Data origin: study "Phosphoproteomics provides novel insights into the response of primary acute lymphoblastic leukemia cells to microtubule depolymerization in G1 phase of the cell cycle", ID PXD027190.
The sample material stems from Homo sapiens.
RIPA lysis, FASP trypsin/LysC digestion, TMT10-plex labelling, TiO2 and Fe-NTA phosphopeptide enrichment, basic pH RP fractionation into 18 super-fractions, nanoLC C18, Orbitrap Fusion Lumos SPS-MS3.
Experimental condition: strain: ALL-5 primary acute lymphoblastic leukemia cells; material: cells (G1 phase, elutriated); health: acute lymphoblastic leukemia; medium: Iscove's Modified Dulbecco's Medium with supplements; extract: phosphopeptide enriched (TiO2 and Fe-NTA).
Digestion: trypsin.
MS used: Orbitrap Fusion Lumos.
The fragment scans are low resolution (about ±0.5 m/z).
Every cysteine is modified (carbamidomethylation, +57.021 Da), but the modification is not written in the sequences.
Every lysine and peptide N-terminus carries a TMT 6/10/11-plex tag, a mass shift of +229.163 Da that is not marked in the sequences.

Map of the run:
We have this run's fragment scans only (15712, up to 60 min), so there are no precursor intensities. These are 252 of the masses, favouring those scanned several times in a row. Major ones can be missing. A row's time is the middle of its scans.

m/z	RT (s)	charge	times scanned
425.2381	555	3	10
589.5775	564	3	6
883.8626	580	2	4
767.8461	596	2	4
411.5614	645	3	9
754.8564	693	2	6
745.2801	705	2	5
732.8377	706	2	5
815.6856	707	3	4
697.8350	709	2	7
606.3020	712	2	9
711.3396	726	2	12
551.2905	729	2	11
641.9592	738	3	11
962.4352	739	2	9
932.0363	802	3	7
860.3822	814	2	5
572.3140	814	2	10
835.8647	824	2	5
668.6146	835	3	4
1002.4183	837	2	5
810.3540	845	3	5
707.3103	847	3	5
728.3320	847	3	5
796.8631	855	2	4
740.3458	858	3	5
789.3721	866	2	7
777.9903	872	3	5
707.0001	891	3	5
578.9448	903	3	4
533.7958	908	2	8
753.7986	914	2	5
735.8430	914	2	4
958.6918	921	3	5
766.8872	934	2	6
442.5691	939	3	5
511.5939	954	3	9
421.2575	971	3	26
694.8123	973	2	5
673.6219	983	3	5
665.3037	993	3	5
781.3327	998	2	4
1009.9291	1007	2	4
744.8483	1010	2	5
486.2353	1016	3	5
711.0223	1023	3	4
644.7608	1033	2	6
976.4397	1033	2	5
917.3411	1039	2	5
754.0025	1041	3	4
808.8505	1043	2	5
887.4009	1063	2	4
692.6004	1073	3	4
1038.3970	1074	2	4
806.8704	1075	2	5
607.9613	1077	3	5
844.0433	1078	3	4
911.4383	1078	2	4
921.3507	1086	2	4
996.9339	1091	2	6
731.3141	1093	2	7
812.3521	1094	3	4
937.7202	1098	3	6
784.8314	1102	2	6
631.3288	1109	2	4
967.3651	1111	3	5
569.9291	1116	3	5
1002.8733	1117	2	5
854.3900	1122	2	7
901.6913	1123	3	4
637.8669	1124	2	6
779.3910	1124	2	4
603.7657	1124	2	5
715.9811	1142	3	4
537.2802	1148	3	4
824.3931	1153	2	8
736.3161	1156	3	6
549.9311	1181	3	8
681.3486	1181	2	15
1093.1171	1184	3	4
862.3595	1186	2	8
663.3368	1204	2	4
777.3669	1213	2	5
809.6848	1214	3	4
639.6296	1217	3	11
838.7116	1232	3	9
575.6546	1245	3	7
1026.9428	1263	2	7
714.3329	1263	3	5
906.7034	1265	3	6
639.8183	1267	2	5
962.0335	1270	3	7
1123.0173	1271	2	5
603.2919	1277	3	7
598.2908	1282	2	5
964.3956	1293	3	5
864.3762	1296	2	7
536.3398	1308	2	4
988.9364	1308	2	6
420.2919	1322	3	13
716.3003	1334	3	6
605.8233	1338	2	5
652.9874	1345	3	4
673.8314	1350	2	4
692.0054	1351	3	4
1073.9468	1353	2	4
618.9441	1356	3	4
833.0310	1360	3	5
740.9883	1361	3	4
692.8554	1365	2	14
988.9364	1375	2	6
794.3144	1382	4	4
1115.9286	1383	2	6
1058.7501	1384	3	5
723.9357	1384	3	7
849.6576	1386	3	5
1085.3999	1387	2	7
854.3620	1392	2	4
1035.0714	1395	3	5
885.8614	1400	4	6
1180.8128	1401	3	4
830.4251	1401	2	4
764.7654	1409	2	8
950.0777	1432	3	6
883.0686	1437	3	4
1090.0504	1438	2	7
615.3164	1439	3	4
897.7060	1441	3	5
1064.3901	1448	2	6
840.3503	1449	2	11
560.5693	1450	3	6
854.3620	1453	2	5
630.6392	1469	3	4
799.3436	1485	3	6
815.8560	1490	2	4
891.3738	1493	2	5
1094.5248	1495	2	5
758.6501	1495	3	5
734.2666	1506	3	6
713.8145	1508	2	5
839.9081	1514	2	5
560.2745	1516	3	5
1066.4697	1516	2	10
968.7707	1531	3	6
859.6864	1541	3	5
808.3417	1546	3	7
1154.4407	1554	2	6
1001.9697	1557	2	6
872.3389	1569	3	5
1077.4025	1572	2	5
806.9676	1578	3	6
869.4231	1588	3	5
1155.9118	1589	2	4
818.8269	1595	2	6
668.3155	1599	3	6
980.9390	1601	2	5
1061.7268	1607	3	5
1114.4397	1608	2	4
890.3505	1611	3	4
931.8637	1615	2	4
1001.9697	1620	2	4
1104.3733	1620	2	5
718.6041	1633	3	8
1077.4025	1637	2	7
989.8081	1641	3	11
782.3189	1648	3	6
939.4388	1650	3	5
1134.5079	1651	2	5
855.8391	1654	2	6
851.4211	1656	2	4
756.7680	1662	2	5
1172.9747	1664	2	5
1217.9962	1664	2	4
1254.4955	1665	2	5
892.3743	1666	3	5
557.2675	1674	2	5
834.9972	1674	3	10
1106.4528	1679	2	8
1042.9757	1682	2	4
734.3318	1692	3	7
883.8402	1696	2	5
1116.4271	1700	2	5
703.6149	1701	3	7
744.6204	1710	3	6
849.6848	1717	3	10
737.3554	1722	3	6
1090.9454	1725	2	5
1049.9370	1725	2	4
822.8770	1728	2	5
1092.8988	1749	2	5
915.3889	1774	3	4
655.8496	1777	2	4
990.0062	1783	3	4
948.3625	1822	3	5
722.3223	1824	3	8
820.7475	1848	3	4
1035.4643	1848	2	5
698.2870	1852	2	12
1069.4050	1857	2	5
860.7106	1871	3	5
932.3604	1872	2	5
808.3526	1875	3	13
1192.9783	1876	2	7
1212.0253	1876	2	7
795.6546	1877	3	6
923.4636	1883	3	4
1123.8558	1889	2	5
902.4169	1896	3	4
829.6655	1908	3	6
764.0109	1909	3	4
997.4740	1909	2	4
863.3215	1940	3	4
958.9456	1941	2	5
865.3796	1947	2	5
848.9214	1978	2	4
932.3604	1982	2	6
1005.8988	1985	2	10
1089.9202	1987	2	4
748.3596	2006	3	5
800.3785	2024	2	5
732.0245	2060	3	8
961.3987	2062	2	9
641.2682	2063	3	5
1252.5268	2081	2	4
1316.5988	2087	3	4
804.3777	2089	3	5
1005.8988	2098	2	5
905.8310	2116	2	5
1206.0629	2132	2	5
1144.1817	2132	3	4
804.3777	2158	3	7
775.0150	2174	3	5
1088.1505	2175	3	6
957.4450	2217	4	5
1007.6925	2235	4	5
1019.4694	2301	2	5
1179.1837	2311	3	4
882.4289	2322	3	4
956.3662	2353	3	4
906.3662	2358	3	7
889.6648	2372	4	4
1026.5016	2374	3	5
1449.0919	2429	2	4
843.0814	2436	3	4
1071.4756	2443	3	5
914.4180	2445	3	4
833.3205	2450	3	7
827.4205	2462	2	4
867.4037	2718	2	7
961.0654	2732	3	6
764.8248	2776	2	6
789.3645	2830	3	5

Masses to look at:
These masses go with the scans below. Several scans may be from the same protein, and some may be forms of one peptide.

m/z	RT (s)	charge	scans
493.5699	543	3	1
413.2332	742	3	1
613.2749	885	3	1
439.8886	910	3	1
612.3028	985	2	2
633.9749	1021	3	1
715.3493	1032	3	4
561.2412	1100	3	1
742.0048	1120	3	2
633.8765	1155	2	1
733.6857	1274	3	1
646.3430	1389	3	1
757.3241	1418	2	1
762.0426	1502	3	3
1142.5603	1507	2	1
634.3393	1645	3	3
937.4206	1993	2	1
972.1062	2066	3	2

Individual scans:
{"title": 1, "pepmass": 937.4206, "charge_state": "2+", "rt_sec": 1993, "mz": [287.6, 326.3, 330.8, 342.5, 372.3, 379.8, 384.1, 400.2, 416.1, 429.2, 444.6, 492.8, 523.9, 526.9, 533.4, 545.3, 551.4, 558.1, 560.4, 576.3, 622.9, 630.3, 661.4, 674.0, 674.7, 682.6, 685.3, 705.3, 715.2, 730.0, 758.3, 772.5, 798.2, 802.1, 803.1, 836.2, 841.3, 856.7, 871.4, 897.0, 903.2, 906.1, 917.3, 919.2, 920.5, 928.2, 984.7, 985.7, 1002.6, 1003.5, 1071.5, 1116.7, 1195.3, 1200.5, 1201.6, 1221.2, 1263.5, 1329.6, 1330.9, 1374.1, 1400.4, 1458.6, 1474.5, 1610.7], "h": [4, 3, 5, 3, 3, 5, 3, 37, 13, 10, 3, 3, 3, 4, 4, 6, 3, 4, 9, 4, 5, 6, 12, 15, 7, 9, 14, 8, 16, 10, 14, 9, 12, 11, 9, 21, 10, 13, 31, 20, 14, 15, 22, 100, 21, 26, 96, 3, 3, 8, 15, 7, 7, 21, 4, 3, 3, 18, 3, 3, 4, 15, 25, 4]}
Fragment annotation: 984.7 -> b(7), 400.2 -> b(2), 871.4 -> b(6), 928.2 -> parent-H2O^2, 1474.5 -> y(12), 1200.5 -> b(9), 1329.6 -> b(10), 1071.5 -> b(8), 674.0 -> y(5), 1458.6 -> b(11), 758.3 -> b(5), 416.1 -> y(3), 1003.5 -> y(8), 705.3 -> y(6)-H3PO4, 545.3 -> y(4), 1201.6 -> b(9) iso1, 576.3 -> y(5)-H3PO4, 985.7 -> b(7) iso1, 1263.5 -> y(10), 372.3 -> a(2)
Candidate: GIPNM[+15.9949]LLSEEETES[+79.9663] (highly likely)

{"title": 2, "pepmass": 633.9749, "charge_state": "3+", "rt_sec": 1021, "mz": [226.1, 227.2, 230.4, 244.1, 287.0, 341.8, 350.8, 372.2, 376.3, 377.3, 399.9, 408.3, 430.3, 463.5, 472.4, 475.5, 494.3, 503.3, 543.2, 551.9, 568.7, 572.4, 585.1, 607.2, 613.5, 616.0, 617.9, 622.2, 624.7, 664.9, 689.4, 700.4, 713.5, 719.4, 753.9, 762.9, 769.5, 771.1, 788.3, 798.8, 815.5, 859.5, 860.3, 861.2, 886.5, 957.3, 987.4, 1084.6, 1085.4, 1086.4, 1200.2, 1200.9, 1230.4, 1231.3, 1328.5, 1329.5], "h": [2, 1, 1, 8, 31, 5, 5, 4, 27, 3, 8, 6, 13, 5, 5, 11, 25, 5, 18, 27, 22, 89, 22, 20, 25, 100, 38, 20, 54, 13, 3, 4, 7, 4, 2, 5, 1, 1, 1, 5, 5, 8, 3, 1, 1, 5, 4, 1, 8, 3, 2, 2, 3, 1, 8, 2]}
Fragment annotation: 616.0 -> b(10)-H3PO4^2, 572.4 -> y(3), 287.0 -> y(3)^2, 551.9 -> b(9)-H3PO4^2, 376.3 -> y(1), 494.3 -> b(8)-H3PO4^2, 543.2 -> b(8)^2, 664.9 -> b(10)^2, 430.3 -> b(7)-H3PO4^2, 475.5 -> y(2), 1328.5 -> b(10), 859.5 -> b(7)-H3PO4, 1085.4 -> b(8), 713.5 -> b(11)^2, 408.3 -> y(5)^2, 503.3 -> b(3), 762.9 -> b(12)^2, 472.4 -> y(6)^2, 350.8 -> y(4)^2, 815.5 -> y(5), 957.3 -> b(7), 719.4 -> b(5), 700.4 -> y(4), 987.4 -> b(8)-H3PO4, 377.3 -> y(1) iso1, 1086.4 -> b(8) iso1, 860.3 -> b(7)-H3PO4 iso1, 1329.5 -> b(10) iso1, 753.9 -> b(12)-H2O^2, 788.3 -> b(6)-H3PO4
Candidate: GSETDS[+79.9663]AQDQPVK (highly likely) or GSET[+79.9663]DSAQDQPVK (less likely)

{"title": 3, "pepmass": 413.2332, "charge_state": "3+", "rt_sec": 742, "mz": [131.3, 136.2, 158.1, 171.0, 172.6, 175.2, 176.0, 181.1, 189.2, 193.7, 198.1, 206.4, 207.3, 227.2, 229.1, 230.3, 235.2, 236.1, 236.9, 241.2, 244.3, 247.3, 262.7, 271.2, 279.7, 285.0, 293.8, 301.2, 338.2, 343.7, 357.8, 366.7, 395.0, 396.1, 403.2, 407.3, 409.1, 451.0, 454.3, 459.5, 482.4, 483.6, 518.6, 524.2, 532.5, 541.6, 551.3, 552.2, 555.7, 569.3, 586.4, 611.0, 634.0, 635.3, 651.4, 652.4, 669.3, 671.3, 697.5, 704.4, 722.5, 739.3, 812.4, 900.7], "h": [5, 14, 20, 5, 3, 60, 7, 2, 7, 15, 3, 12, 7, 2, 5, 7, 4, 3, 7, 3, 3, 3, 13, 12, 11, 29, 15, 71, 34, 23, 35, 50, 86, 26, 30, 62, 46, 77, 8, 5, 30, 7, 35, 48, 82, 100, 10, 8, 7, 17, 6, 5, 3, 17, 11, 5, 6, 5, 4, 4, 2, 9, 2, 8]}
Fragment annotation: 532.5 -> b(7)^2, 451.0 -> b(6)^2, 407.3 -> parent-H2O^3, 175.2 -> y(1), 524.2 -> y(4), 409.1 -> y(3), 357.8 -> b(4)^2, 338.2 -> y(2), 482.4 -> b(2)-NH3, 158.1 -> y(1)-NH3, 635.3 -> y(5)-NH3, 569.3 -> b(3)-NH3, 193.7 -> b(1)^2, 293.8 -> b(3)^2, 136.2 -> imm(Y), 262.7 -> y(4)^2, 739.3 -> y(6), 900.7 -> b(6), 586.4 -> b(3)
Candidate: RLSQDAYR (almost certain)

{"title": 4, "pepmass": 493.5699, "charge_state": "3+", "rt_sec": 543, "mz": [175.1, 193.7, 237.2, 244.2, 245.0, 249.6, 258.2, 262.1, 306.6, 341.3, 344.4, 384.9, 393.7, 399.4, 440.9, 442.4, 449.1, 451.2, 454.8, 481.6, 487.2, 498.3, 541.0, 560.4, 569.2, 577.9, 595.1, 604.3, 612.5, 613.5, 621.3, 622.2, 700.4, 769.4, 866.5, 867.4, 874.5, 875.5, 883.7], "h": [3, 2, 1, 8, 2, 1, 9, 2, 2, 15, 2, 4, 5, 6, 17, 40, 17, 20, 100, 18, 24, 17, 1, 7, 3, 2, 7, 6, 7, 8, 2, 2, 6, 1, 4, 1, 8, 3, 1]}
Fragment annotation: 442.4 -> b(6)-H3PO4^2, 498.3 -> y(4), 341.3 -> b(4)-H3PO4^2, 258.2 -> b(2)^2, 244.2 -> y(2)-H2O, 613.5 -> y(5), 560.4 -> b(8)-H3PO4^2, 612.5 -> b(3), 700.4 -> y(6), 399.4 -> y(3), 384.9 -> b(5)-H3PO4^2, 175.1 -> y(1), 262.1 -> y(2), 193.7 -> b(1)^2, 867.4 -> y(7), 769.4 -> y(7)-H3PO4
Candidate: REPS[+79.9663]SDVHSR (highly likely) or REPSS[+79.9663]DVHSR (less likely)

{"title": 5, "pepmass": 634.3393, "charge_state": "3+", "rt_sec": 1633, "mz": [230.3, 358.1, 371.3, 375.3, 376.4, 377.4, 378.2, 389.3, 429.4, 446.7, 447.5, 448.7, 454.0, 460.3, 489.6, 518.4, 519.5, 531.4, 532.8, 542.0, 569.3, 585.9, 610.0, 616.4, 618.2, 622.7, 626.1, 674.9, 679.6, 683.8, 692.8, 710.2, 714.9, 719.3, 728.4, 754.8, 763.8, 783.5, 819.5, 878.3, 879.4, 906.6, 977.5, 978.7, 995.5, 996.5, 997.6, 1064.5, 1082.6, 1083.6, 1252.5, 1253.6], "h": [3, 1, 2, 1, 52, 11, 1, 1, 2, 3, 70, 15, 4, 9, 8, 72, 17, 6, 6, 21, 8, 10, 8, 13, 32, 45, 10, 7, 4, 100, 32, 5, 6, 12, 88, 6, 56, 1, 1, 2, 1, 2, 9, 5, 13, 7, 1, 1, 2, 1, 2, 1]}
Fragment annotation: 683.8 -> b(11)-H2O^2, 518.4 -> y(3), 447.5 -> y(2), 763.8 -> b(13)^2, 376.4 -> y(1), 692.8 -> b(11)^2, 542.0 -> b(8)^2, 519.5 -> y(3) iso1, 448.7 -> y(2) iso1, 995.5 -> b(7), 719.3 -> b(12)-H2O^2 or b(12)-NH3^2, 377.4 -> y(1) iso1, 977.5 -> b(7)-H2O, 489.6 -> b(7)-H2O^2, 996.5 -> b(7) iso1, 532.8 -> b(8)-H2O^2, 714.9 -> b(13)-H3PO4^2, 978.7 -> b(7)-H2O iso1, 454.0 -> y(7)^2, 429.4 -> y(2)-H2O, 1252.5 -> b(10)-H2O, 906.6 -> y(7), 1082.6 -> b(8), 1253.6 -> b(10)-H2O iso1, 1083.6 -> b(8) iso1
Candidate: LDSS[+79.9663]PSVSSTLAAK (more likely than not) or LDS[+79.9663]SPSVSSTLAAK (less likely)

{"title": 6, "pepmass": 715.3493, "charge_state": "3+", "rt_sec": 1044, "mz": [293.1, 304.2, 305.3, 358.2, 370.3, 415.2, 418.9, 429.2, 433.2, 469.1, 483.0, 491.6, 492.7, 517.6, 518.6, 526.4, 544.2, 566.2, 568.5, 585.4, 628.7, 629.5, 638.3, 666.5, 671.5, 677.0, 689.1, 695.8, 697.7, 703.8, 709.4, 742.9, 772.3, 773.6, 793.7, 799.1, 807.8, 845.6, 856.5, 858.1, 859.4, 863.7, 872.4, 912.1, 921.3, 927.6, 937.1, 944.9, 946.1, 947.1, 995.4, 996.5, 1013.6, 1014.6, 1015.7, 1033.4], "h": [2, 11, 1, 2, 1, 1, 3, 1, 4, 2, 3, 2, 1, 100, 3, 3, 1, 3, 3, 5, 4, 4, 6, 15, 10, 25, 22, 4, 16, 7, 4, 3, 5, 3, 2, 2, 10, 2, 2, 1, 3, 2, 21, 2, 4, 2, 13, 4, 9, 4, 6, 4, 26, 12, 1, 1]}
Fragment annotation: 517.6 -> b(8)-H3PO4^2, 1013.6 -> y(9), 872.4 -> b(15)-H3PO4^2, 1014.6 -> y(9) iso1, 304.2 -> y(2), 807.8 -> b(14)-H3PO4^2, 995.4 -> y(9)-H2O, 638.3 -> b(11)-H3PO4^2, 772.3 -> y(6), 585.4 -> b(3), 433.2 -> y(3), 996.5 -> y(9)-H2O iso1, 859.4 -> y(7), 418.9 -> b(6)^2, 742.9 -> b(13)-H3PO4^2, 856.5 -> b(14)^2
Candidate: QARPGPQS[+79.9663]PGSPLEEER (highly likely)

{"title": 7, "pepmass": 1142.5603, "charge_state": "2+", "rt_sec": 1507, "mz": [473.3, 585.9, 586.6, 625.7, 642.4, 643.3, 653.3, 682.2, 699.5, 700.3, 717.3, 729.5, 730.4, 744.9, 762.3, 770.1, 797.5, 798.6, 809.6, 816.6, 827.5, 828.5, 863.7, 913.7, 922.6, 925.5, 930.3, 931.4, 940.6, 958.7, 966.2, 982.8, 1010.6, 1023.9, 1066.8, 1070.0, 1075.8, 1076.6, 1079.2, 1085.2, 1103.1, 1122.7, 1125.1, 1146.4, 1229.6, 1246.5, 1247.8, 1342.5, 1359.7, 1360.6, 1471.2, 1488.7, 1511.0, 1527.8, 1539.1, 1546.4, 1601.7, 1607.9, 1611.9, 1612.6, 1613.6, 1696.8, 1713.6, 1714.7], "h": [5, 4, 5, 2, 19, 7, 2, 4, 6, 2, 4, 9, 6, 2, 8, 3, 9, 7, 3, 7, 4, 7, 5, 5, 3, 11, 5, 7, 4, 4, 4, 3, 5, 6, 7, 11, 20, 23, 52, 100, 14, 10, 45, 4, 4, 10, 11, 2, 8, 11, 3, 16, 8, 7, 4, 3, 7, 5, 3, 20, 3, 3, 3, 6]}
Fragment annotation: 642.4 -> y(5), 925.5 -> b(6), 1122.7 -> b(8)-NH3, 1246.5 -> y(11), 729.5 -> y(6), 797.5 -> b(5), 1359.7 -> y(12), 643.3 -> y(5) iso1, 1527.8 -> a(12), 699.5 -> b(5)-H3PO4, 1010.6 -> a(7), 473.3 -> b(3)-H3PO4, 1229.6 -> y(11)-NH3, 827.5 -> b(6)-H3PO4, 940.6 -> b(7)-H3PO4
Candidate: S[+79.9663]SSLIQLTSQNSSPNQQR (about even) or SS[+79.9663]SLIQLTSQNSSPNQQR (about even) or SSS[+79.9663]LIQLTSQNSSPNQQR (less likely)

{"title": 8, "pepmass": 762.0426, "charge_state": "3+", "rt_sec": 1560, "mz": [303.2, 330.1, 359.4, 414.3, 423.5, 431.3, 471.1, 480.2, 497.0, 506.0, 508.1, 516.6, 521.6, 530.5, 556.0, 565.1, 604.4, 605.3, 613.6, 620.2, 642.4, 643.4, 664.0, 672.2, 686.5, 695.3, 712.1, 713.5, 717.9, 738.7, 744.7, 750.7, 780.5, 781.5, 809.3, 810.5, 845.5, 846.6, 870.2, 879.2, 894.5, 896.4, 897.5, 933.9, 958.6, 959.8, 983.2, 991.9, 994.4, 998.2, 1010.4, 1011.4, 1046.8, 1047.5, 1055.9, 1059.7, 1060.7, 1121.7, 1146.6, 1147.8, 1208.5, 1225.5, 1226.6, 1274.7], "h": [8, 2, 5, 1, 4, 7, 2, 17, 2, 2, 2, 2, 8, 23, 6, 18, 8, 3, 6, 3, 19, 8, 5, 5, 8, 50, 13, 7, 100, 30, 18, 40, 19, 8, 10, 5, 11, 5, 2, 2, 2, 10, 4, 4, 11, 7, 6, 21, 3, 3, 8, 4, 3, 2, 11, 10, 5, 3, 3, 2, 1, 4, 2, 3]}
Fragment annotation: 695.3 -> b(11)^2, 738.7 -> b(12)^2, 530.5 -> b(8)^2, 991.9 -> b(16)^2, 642.4 -> y(5), 565.1 -> b(9)-H2O^2, 1055.9 -> b(17)^2, 845.5 -> b(6), 958.6 -> b(7), 809.3 -> y(6), 1059.7 -> b(8), 896.4 -> y(7), 303.2 -> y(2), 643.4 -> y(5) iso1, 1010.4 -> y(8), 604.4 -> b(4), 431.3 -> y(3), 1060.7 -> b(8) iso1, 810.5 -> y(6) iso1, 846.6 -> b(6) iso1, 664.0 -> y(11)^2, 1011.4 -> y(8) iso1, 1225.5 -> y(10), 1146.6 -> b(9), 605.3 -> b(4) iso1, 1274.7 -> b(10), 1226.6 -> y(10) iso1, 1147.8 -> b(9) iso1
Candidate: SSSLIQLTSQNSS[+79.9663]PNQQR (almost certain)

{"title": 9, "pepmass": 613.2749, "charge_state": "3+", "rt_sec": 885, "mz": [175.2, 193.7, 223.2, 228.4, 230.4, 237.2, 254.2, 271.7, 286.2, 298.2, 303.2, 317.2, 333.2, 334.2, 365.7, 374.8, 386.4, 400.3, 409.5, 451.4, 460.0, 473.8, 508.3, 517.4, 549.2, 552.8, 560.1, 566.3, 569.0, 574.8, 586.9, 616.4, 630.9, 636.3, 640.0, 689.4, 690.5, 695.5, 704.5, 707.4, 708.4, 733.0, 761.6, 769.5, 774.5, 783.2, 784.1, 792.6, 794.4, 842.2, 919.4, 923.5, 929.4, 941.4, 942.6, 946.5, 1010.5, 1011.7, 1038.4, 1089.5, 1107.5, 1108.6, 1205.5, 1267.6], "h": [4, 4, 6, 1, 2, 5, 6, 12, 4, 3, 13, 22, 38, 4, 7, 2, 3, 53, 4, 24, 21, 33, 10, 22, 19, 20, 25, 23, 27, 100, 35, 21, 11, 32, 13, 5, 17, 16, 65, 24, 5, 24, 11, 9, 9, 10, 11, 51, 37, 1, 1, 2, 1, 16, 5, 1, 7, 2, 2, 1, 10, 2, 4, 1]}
Fragment annotation: 704.5 -> b(11)-H3PO4^2, 400.3 -> b(5)-H3PO4^2, 333.2 -> y(3), 794.4 -> y(8), 473.8 -> b(6)-H3PO4^2, 636.3 -> y(6), 707.4 -> y(7), 733.0 -> b(12)-H3PO4^2, 566.3 -> b(7)^2, 517.4 -> b(7)-H3PO4^2, 317.2 -> b(3)^2, 616.4 -> b(3)-NH3, 552.8 -> b(8)-H3PO4^2, 549.2 -> y(5), 941.4 -> y(9), 640.0 -> b(10)-H3PO4^2, 1107.5 -> y(11)-H3PO4, 783.2 -> b(13)-H3PO4^2, 365.7 -> b(4)^2, 1010.5 -> y(10)-H3PO4, 942.6 -> y(9) iso1, 708.4 -> y(7) iso1, 237.2 -> b(2)^2, 1205.5 -> y(11), 193.7 -> b(1)^2, 175.2 -> y(1), 386.4 -> b(1), 923.5 -> y(9)-H2O, 1108.6 -> y(11)-H3PO4 iso1, 946.5 -> b(6)-H3PO4, 1267.6 -> y(12)-H3PO4
Candidate: RSCPS[+79.9663]FSASSEGTR (almost certain)

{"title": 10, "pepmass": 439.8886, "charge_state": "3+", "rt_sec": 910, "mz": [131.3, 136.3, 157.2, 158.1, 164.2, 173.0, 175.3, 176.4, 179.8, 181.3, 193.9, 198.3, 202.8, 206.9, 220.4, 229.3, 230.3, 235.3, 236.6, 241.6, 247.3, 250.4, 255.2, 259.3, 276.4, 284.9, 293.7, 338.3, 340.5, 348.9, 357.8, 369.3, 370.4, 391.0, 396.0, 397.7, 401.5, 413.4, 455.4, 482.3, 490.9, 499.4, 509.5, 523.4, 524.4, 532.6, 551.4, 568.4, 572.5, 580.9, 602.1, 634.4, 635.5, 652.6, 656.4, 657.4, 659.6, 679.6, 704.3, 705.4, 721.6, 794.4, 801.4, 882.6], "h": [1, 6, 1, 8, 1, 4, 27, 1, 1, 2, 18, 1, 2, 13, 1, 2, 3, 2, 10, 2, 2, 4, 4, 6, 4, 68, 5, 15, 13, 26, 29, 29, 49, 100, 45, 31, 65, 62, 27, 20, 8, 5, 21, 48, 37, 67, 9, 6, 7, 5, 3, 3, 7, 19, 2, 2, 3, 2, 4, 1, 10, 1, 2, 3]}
Compared with scan 3, this peptide measures about 79.97 Da heavier. The peaks in common include scan 3's b(1)^2, y(1) and y(2). Moved by the same mass, divided by the ion's charge: that scan's b(4)^2 to 397.7, b(6)^2 to 490.9, b(7)^2 to 572.5.
Fragment annotation: 284.9 -> b(3)-H3PO4^2, 401.5 -> y(6)-H2O^2, 523.4 -> b(7)-H3PO4^2, 397.7 -> b(4)^2, 175.3 -> y(1), 455.4 -> b(5)^2, 348.9 -> b(4)-H3PO4^2, 652.6 -> y(5), 193.9 -> b(1)^2, 338.3 -> y(2), 721.6 -> y(6)-H3PO4, 158.1 -> y(1)-NH3, 490.9 -> b(6)^2, 572.5 -> b(7)^2, 136.3 -> imm(Y), 499.4 -> b(2), 250.4 -> b(2)^2, 882.6 -> b(6)-H3PO4
Candidate: RLS[+79.9663]QDAYR (almost certain)

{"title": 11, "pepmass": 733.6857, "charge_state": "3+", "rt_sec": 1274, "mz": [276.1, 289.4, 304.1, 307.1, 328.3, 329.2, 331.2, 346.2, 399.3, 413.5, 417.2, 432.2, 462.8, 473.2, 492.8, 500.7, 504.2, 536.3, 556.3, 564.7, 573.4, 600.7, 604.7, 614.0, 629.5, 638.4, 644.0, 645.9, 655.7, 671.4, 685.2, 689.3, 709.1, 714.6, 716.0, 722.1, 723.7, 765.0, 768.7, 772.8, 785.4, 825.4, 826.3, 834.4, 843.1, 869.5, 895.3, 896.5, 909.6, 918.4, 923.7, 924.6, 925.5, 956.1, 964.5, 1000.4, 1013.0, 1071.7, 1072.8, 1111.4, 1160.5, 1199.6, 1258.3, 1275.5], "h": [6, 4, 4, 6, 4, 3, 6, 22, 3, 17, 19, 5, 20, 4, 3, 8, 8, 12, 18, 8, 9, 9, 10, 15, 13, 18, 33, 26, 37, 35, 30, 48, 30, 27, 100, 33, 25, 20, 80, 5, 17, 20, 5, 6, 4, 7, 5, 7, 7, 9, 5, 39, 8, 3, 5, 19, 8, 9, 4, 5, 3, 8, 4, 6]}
Fragment annotation: 716.0 -> y(13)^2, 768.7 -> b(5), 924.6 -> b(7), 655.7 -> b(4), 671.4 -> y(6), 644.0 -> b(10)^2, 346.2 -> y(3), 765.0 -> b(12)^2, 825.4 -> b(6), 462.8 -> b(7)^2, 1000.4 -> y(9), 417.2 -> y(4), 556.3 -> b(3), 638.4 -> y(11)^2 or b(4)-NH3, 413.5 -> b(6)^2, 785.4 -> y(7), 536.3 -> b(8)^2, 600.7 -> b(9)^2, 918.4 -> b(15)-H2O^2, 573.4 -> y(6)-H3PO4, 1071.7 -> b(8), 504.2 -> y(5), 564.7 -> y(10)^2, 500.7 -> y(9)^2, 925.5 -> b(7) iso1, 1013.0 -> b(17)^2, 1199.6 -> b(9), 1275.5 -> y(11), 331.2 -> b(1), 772.8 -> y(14)^2, 895.3 -> y(8)-H2O, 1111.4 -> y(10)-NH3, 826.3 -> b(6) iso1, 289.4 -> y(2), 843.1 -> b(14)-H3PO4^2, 1072.8 -> b(8) iso1, 956.1 -> b(16)^2, 399.3 -> y(4)-H2O
Candidate: TPQVIGVM[+15.9949]QSQNS[+79.9663]SAGNR (more likely than not) or TPQVIGVM[+15.9949]QSQNSS[+79.9663]AGNR (less likely)

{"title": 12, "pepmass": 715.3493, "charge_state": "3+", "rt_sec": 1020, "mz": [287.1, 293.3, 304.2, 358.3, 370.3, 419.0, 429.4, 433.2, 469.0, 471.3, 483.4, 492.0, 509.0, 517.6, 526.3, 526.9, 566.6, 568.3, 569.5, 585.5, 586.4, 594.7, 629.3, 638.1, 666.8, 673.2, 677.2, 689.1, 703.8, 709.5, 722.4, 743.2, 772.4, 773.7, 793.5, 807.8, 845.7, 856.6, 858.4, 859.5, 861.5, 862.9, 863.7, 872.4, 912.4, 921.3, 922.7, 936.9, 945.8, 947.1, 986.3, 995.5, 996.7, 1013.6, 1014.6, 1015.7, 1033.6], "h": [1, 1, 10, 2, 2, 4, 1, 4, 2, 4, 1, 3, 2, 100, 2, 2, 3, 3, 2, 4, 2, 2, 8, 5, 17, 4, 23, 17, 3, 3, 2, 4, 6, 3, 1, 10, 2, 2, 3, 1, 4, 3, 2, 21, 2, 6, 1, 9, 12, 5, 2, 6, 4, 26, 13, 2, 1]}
The same precursor as scan 6 and at about the same time. The peaks in common include that scan's b(3), b(6)^2, b(14)^2, y(2), y(3), y(6) and y(9).
Fragment annotation: 517.6 -> b(8)-H3PO4^2, 1013.6 -> y(9), 872.4 -> b(15)-H3PO4^2, 1014.6 -> y(9) iso1, 304.2 -> y(2), 807.8 -> b(14)-H3PO4^2, 936.9 -> b(16)-H3PO4^2, 995.5 -> y(9)-H2O, 772.4 -> y(6), 638.1 -> b(11)-H3PO4^2, 419.0 -> b(6)^2, 585.5 -> b(3), 433.2 -> y(3), 743.2 -> b(13)-H3PO4^2, 858.4 -> y(15)^2, 568.3 -> b(3)-NH3, 856.6 -> b(14)^2, 722.4 -> b(5)-NH3, 586.4 -> b(3) iso1, 1033.6 -> b(8)-H3PO4
Candidate: QARPGPQS[+79.9663]PGSPLEEER (highly likely) or QARPGPQSPGS[+79.9663]PLEEER (less likely)

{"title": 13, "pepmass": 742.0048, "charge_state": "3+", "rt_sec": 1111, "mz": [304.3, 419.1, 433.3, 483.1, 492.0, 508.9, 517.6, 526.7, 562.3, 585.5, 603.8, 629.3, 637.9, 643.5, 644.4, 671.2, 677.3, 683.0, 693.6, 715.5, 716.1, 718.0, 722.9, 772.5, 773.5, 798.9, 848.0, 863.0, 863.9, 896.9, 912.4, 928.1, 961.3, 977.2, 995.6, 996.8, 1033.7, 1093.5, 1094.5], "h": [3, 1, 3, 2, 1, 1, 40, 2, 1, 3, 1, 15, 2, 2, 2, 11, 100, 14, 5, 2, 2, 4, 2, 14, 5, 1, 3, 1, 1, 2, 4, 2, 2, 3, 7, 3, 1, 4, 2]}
Relative to scan 6, the neutral mass is about 79.97 Da heavier. Shared peaks include scan 6's b(3), y(2), y(3) and y(6). Moved by the same mass: scan 6's y(9) to 1093.5.
Fragment annotation: 517.6 -> b(8)-H3PO4^2, 772.5 -> y(6), 995.6 -> y(9)-H3PO4, 773.5 -> y(6) iso1, 912.4 -> b(15)-H3PO4^2, 718.0 -> b(11)-H2O^2, 1093.5 -> y(9), 996.8 -> y(9)-H3PO4 iso1, 304.3 -> y(2), 433.3 -> y(3), 585.5 -> b(3), 722.9 -> y(13)-H3PO4^2, 643.5 -> b(10)^2, 483.1 -> b(7)^2, 1094.5 -> y(9) iso1, 1033.7 -> b(8)-H3PO4
Candidate: QARPGPQS[+79.9663]PGS[+79.9663]PLEEER (almost certain)

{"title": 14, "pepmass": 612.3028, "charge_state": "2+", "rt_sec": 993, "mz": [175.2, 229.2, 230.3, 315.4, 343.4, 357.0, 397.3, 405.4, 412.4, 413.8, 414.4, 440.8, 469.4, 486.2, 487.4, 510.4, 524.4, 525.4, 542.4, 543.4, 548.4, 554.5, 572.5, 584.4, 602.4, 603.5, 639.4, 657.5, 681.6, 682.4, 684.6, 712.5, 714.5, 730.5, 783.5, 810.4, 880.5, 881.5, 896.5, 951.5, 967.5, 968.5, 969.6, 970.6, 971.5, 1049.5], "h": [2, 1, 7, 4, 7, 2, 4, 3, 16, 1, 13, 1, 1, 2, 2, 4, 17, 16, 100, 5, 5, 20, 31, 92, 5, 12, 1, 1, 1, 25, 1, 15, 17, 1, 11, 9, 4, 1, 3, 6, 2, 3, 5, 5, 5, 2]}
Fragment annotation: 542.4 -> y(5), 584.4 -> b(4)-H3PO4, 682.4 -> b(4), 714.5 -> y(7), 524.4 -> y(5)-H2O, 412.4 -> b(2)-H3PO4, 712.5 -> b(5)-H3PO4, 414.4 -> y(4), 603.5 -> parent-H2O^2, 783.5 -> y(8)-H3PO4, 810.4 -> b(5), 343.4 -> b(1), 951.5 -> b(8)-H3PO4, 543.4 -> y(5) iso1, 880.5 -> b(7)-H3PO4, 397.3 -> y(4)-NH3, 510.4 -> b(2), 315.4 -> a(1), 175.2 -> y(1), 1049.5 -> b(8), 469.4 -> b(3)-H3PO4, 639.4 -> y(6)-H2O
Candidate: LS[+79.9663]GDQPAAR (almost certain)

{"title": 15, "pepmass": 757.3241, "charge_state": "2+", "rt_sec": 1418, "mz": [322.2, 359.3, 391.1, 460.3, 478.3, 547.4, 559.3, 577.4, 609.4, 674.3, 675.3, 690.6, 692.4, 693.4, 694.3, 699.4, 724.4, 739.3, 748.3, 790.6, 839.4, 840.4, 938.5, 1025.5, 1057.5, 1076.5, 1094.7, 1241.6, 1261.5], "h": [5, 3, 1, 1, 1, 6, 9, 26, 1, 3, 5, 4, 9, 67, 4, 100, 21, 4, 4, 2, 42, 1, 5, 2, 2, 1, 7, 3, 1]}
Fragment annotation: 839.4 -> b(5), 577.4 -> y(5)-H3PO4, 724.4 -> b(4), 692.4 -> y(6)-H3PO4, 559.3 -> y(4)-NH3, 1094.7 -> b(8)-H3PO4, 322.2 -> y(2), 938.5 -> b(6), 675.3 -> y(5), 748.3 -> parent-H2O^2, 359.3 -> b(1), 1241.6 -> b(9)-H3PO4, 1025.5 -> b(7), 1057.5 -> y(9)-H3PO4, 840.4 -> b(5) iso1, 478.3 -> y(4)-H3PO4, 609.4 -> b(3)
Candidate: ESYDDVSS[+79.9663]FR (almost certain)

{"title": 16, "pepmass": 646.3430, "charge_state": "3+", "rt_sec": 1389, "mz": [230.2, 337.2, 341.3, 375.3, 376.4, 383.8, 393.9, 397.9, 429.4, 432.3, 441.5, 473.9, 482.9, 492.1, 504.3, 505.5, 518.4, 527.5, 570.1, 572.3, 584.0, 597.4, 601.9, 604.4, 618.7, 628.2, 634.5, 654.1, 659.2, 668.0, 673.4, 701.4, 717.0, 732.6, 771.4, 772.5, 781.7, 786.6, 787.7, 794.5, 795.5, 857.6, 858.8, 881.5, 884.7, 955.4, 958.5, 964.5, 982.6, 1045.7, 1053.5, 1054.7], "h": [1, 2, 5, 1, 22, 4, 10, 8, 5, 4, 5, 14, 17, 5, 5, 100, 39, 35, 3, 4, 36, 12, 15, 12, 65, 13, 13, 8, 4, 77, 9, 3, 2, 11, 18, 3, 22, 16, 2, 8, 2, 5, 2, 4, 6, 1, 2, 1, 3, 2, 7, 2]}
Fragment annotation: 505.5 -> y(2), 618.7 -> b(10)-H3PO4^2, 518.4 -> b(8)-H2O^2, 584.0 -> b(9)^2, 527.5 -> b(8)^2, 781.7 -> b(12)^2, 376.4 -> y(1), 771.4 -> y(4), 482.9 -> b(7)-H2O^2, 604.4 -> y(3), 732.6 -> b(12)-H3PO4^2, 393.9 -> y(5)-H3PO4^2, 673.4 -> y(4)-H3PO4, 794.5 -> b(5), 397.9 -> b(5)^2, 1053.5 -> b(8), 884.7 -> y(5), 492.1 -> b(7)^2, 441.5 -> b(6)^2, 341.3 -> b(4)^2, 857.6 -> y(6)-H3PO4, 429.4 -> y(6)-H3PO4^2, 432.3 -> b(6)-H2O^2, 881.5 -> b(6), 572.3 -> y(8)^2, 772.5 -> y(4) iso1, 982.6 -> b(7), 337.2 -> y(4)-H3PO4^2, 795.5 -> b(5) iso1, 1054.7 -> b(8) iso1, 1045.7 -> y(8)-H3PO4
Candidate: HEQGLSTALS[+79.9663]VEK (almost certain)

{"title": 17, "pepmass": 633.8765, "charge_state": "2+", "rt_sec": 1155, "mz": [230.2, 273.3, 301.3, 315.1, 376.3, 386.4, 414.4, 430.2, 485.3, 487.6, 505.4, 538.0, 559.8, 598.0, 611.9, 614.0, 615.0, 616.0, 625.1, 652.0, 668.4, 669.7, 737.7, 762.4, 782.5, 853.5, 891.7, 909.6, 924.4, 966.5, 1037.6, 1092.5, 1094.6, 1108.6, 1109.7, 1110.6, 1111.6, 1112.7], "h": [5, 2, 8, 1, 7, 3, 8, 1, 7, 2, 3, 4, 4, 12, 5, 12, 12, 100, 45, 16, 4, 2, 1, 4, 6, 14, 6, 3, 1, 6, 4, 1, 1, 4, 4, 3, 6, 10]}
Fragment annotation: 625.1 -> parent-H2O^2, 853.5 -> y(5), 414.4 -> b(2), 301.3 -> b(1), 376.3 -> y(1), 485.3 -> b(3), 782.5 -> y(4), 966.5 -> y(6), 762.4 -> b(5), 668.4 -> y(3), 505.4 -> y(2), 386.4 -> a(2), 273.3 -> a(1)
Candidate: AIANYEK (almost certain)

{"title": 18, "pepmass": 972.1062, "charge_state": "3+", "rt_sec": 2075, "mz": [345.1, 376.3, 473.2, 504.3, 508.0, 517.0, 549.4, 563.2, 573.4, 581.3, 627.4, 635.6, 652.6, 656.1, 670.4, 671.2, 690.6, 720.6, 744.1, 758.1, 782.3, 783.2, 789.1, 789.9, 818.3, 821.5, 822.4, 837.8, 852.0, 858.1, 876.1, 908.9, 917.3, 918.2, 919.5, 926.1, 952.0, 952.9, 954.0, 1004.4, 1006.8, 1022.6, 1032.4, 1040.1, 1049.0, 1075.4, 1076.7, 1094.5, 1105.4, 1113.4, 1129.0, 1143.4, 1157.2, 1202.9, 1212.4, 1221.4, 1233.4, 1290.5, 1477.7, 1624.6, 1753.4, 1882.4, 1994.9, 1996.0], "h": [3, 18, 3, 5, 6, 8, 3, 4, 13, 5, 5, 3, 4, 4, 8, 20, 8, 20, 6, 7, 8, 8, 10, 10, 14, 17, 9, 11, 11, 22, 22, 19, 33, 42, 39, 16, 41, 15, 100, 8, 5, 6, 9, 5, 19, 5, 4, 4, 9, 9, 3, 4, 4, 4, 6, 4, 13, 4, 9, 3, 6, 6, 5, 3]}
Fragment annotation: 919.5 -> y(5), 917.3 -> b(5), 671.2 -> y(3), 1049.0 -> b(15)^2, 376.3 -> y(1), 821.5 -> y(5)-H3PO4, 818.3 -> y(4), 1233.4 -> b(8), 573.4 -> y(3)-H3PO4, 789.1 -> b(4), 822.4 -> y(5)-H3PO4 iso1, 1105.4 -> b(7), 1477.7 -> b(10), 1113.4 -> y(16)^2 or b(16)-H2O^2, 1032.4 -> y(6), 517.0 -> y(6)^2, 1004.4 -> b(6), 670.4 -> y(9)-H3PO4^2, 504.3 -> y(2), 1040.1 -> b(15)-H2O^2, 581.3 -> y(7)^2, 1290.5 -> y(8), 1143.4 -> y(7)-H2O, 1157.2 -> b(17)-H3PO4^2, 1624.6 -> b(11)
Candidate: WCNVQSTQDEFEELTM[+15.9949]S[+79.9663]QK (almost certain)

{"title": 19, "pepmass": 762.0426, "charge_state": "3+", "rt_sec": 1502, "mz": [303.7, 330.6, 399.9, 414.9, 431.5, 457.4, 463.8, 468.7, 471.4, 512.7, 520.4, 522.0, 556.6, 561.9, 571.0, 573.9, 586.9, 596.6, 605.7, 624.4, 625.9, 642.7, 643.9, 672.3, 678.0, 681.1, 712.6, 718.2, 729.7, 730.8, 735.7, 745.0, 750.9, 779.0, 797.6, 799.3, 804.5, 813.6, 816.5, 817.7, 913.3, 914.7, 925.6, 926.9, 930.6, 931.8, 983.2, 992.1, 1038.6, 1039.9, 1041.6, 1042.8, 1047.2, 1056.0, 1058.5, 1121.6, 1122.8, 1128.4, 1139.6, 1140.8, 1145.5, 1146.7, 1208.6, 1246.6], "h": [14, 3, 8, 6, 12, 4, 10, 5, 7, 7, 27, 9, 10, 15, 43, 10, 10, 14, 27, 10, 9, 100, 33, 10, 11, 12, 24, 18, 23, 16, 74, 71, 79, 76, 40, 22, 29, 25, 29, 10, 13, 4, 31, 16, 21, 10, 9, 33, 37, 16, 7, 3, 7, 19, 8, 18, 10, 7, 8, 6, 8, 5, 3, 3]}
The same precursor as scan 8. A modification may sit on another residue here, which would move the fragments between the two sites. Recurring here: that scan's b(17)^2, y(3) and y(5).
Fragment annotation: 642.7 -> y(5), 797.6 -> b(5), 1038.6 -> b(7), 643.9 -> y(5) iso1, 925.6 -> b(6), 816.5 -> y(7), 930.6 -> y(8), 1056.0 -> b(17)^2, 1121.6 -> b(8)-H2O, 431.5 -> y(3), 678.0 -> b(10)^2, 931.8 -> y(8) iso1, 1058.5 -> y(9), 1139.6 -> b(8), 1145.5 -> y(10), 1140.8 -> b(8) iso1, 1146.7 -> y(10) iso1, 1208.6 -> b(9)-H2O, 1246.6 -> y(11)
Candidate: SSS[+79.9663]LIQLTSQNSSPNQQR (about even) or SS[+79.9663]SLIQLTSQNSSPNQQR (less likely) or S[+79.9663]SSLIQLTSQNSSPNQQR (less likely)

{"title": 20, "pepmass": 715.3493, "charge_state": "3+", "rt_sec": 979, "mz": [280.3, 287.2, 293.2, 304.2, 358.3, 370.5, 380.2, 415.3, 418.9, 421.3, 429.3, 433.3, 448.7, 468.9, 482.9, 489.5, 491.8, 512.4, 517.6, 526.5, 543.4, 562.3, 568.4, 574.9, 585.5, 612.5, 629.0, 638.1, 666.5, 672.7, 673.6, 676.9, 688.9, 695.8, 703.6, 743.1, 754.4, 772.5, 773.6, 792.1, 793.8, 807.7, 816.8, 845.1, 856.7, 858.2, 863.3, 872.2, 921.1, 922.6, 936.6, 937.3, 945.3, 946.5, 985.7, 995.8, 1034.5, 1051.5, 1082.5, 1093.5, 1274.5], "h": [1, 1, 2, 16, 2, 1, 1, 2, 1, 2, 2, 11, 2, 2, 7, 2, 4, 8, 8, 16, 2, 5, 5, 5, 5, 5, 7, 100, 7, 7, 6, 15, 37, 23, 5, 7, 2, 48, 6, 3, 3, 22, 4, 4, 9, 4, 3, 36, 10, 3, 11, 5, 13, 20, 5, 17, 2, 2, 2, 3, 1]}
The same precursor as scan 6. A modification may sit on another residue here, which would move the fragments between the two sites. Recurring here: scan 6's b(3), b(14)^2, y(2), y(3) and y(6).
Fragment annotation: 638.1 -> b(11)-H3PO4^2, 772.5 -> y(6), 872.2 -> b(15)-H3PO4^2, 807.7 -> b(14)-H3PO4^2, 946.5 -> b(7)-H2O, 526.5 -> b(8)^2, 304.2 -> y(2), 433.3 -> y(3), 936.6 -> b(16)-H3PO4^2 or a(7), 921.1 -> b(15)^2, 856.7 -> b(14)^2, 482.9 -> b(7)^2, 743.1 -> b(13)-H3PO4^2, 773.6 -> y(6) iso1, 574.9 -> b(9)^2, 585.5 -> b(3), 568.4 -> b(3)-NH3, 985.7 -> b(16)^2, 703.6 -> y(12)^2, 562.3 -> y(4), 845.1 -> y(16)-H3PO4^2, 1093.5 -> y(9), 792.1 -> b(13)^2, 358.3 -> b(1), 1082.5 -> y(10)-H3PO4, 1051.5 -> b(8), 415.3 -> y(3)-H2O, 754.4 -> y(6)-H2O, 429.3 -> b(2)
Candidate: QARPGPQSPGS[+79.9663]PLEEER (almost certain)

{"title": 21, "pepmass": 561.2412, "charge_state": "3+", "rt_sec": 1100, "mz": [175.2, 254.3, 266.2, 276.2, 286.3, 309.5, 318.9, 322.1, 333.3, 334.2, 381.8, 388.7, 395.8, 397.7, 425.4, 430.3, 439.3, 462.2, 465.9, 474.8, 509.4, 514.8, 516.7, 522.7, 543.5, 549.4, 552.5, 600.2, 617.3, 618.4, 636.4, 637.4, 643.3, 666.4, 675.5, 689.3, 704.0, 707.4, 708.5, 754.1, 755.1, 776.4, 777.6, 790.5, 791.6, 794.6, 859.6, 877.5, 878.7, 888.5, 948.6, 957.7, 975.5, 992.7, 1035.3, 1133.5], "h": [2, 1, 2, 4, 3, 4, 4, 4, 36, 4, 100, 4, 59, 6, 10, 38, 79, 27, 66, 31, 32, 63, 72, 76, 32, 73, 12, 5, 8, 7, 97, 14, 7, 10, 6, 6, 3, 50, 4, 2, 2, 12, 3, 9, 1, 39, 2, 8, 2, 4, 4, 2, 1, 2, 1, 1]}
Against scan 9, the neutral mass is about 156.10 Da lighter. The peaks in common include that scan's y(1), y(3), y(5), y(6), y(7) and y(8).
Fragment annotation: 636.4 -> y(6), 439.3 -> b(6)-H3PO4^2, 549.4 -> y(5), 514.8 -> y(10)^2, 707.4 -> y(7), 794.6 -> y(8), 333.3 -> y(3), 474.8 -> b(7)-H3PO4^2, 462.2 -> y(4), 637.4 -> y(6) iso1, 776.4 -> y(8)-H2O, 666.4 -> b(10)-H2O^2, 790.5 -> b(5)-H3PO4, 877.5 -> b(6)-H3PO4, 397.7 -> y(8)^2, 675.5 -> b(10)^2, 276.2 -> y(2), 708.5 -> y(7) iso1, 388.7 -> y(8)-H2O^2, 318.9 -> y(6)^2, 948.6 -> b(7)-H3PO4, 888.5 -> b(5), 704.0 -> b(11)^2, 175.2 -> y(1), 791.6 -> b(5)-H3PO4 iso1, 1133.5 -> b(8), 975.5 -> b(6)
Candidate: S[+79.9663]CPSFSASSEGTR (more likely than not) or SCPS[+79.9663]FSASSEGTR (less likely)

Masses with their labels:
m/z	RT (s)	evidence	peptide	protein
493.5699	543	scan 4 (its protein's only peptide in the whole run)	REPS[+79.9663]SDVHSR (site uncertain)	NCBP3 (rests on one peptide)
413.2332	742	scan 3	RLSQDAYR	NCF1B (or a close relative)
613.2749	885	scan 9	RSCPS[+79.9663]FSASSEGTR	DCK
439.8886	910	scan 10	RLS[+79.9663]QDAYR	NCF1B (or a close relative)
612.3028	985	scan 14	LS[+79.9663]GDQPAAR	TCOF1
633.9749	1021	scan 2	GSETDS[+79.9663]AQDQPVK (site uncertain)	NMT1
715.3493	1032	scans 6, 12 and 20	QARPGPQSPGS[+79.9663]PLEEER	NCF1B (or a close relative)
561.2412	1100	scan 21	S[+79.9663]CPSFSASSEGTR (site uncertain)	DCK
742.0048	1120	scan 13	QARPGPQS[+79.9663]PGS[+79.9663]PLEEER	NCF1B (or a close relative)
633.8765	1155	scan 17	AIANYEK	NCF1B (or a close relative)
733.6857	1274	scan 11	TPQVIGVM[+15.9949]QSQNS[+79.9663]SAGNR (site uncertain)	CPSF4
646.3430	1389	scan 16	HEQGLSTALS[+79.9663]VEK	RBM17
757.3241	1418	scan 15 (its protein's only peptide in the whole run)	ESYDDVSS[+79.9663]FR	EBNA1BP2 (rests on one peptide)
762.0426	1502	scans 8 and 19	SSSLIQLTSQNSS[+79.9663]PNQQR	CPSF4
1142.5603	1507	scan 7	S[+79.9663]SSLIQLTSQNSSPNQQR (site uncertain)	CPSF4
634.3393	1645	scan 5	LDSS[+79.9663]PSVSSTLAAK (site uncertain)	TCOF1
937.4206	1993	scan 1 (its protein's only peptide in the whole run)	GIPNM[+15.9949]LLSEEETES[+79.9663]	TRMT112 (rests on one peptide)
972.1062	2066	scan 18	WCNVQSTQDEFEELTM[+15.9949]S[+79.9663]QK	DCK

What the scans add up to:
- Scans 3, 6, 10, 12, 13, 17 and 20: 3 peptides of Putative neutrophil cytosol factor 1B (NCF1B, A6NI72). These scans cover residues 164-170, 319-326 and 339-355 of its 391 residues. Each could also come from a close relative.
- Scans 5 and 14: 2 peptides of Treacle protein (TCOF1, Q13428). These scans cover residues 1225-1238 and 1349-1357 of its 1488 residues.
- Scans 7, 8, 11 and 19: 2 peptides of Cleavage and polyadenylation specificity factor subunit 4 (CPSF4, O95639). These scans cover residues 200-235 of its 269 residues.
- Scans 9, 18 and 21: 3 peptides of Deoxycytidine kinase (DCK, P27707). These scans cover residues 7-20 and 58-76 of its 260 residues.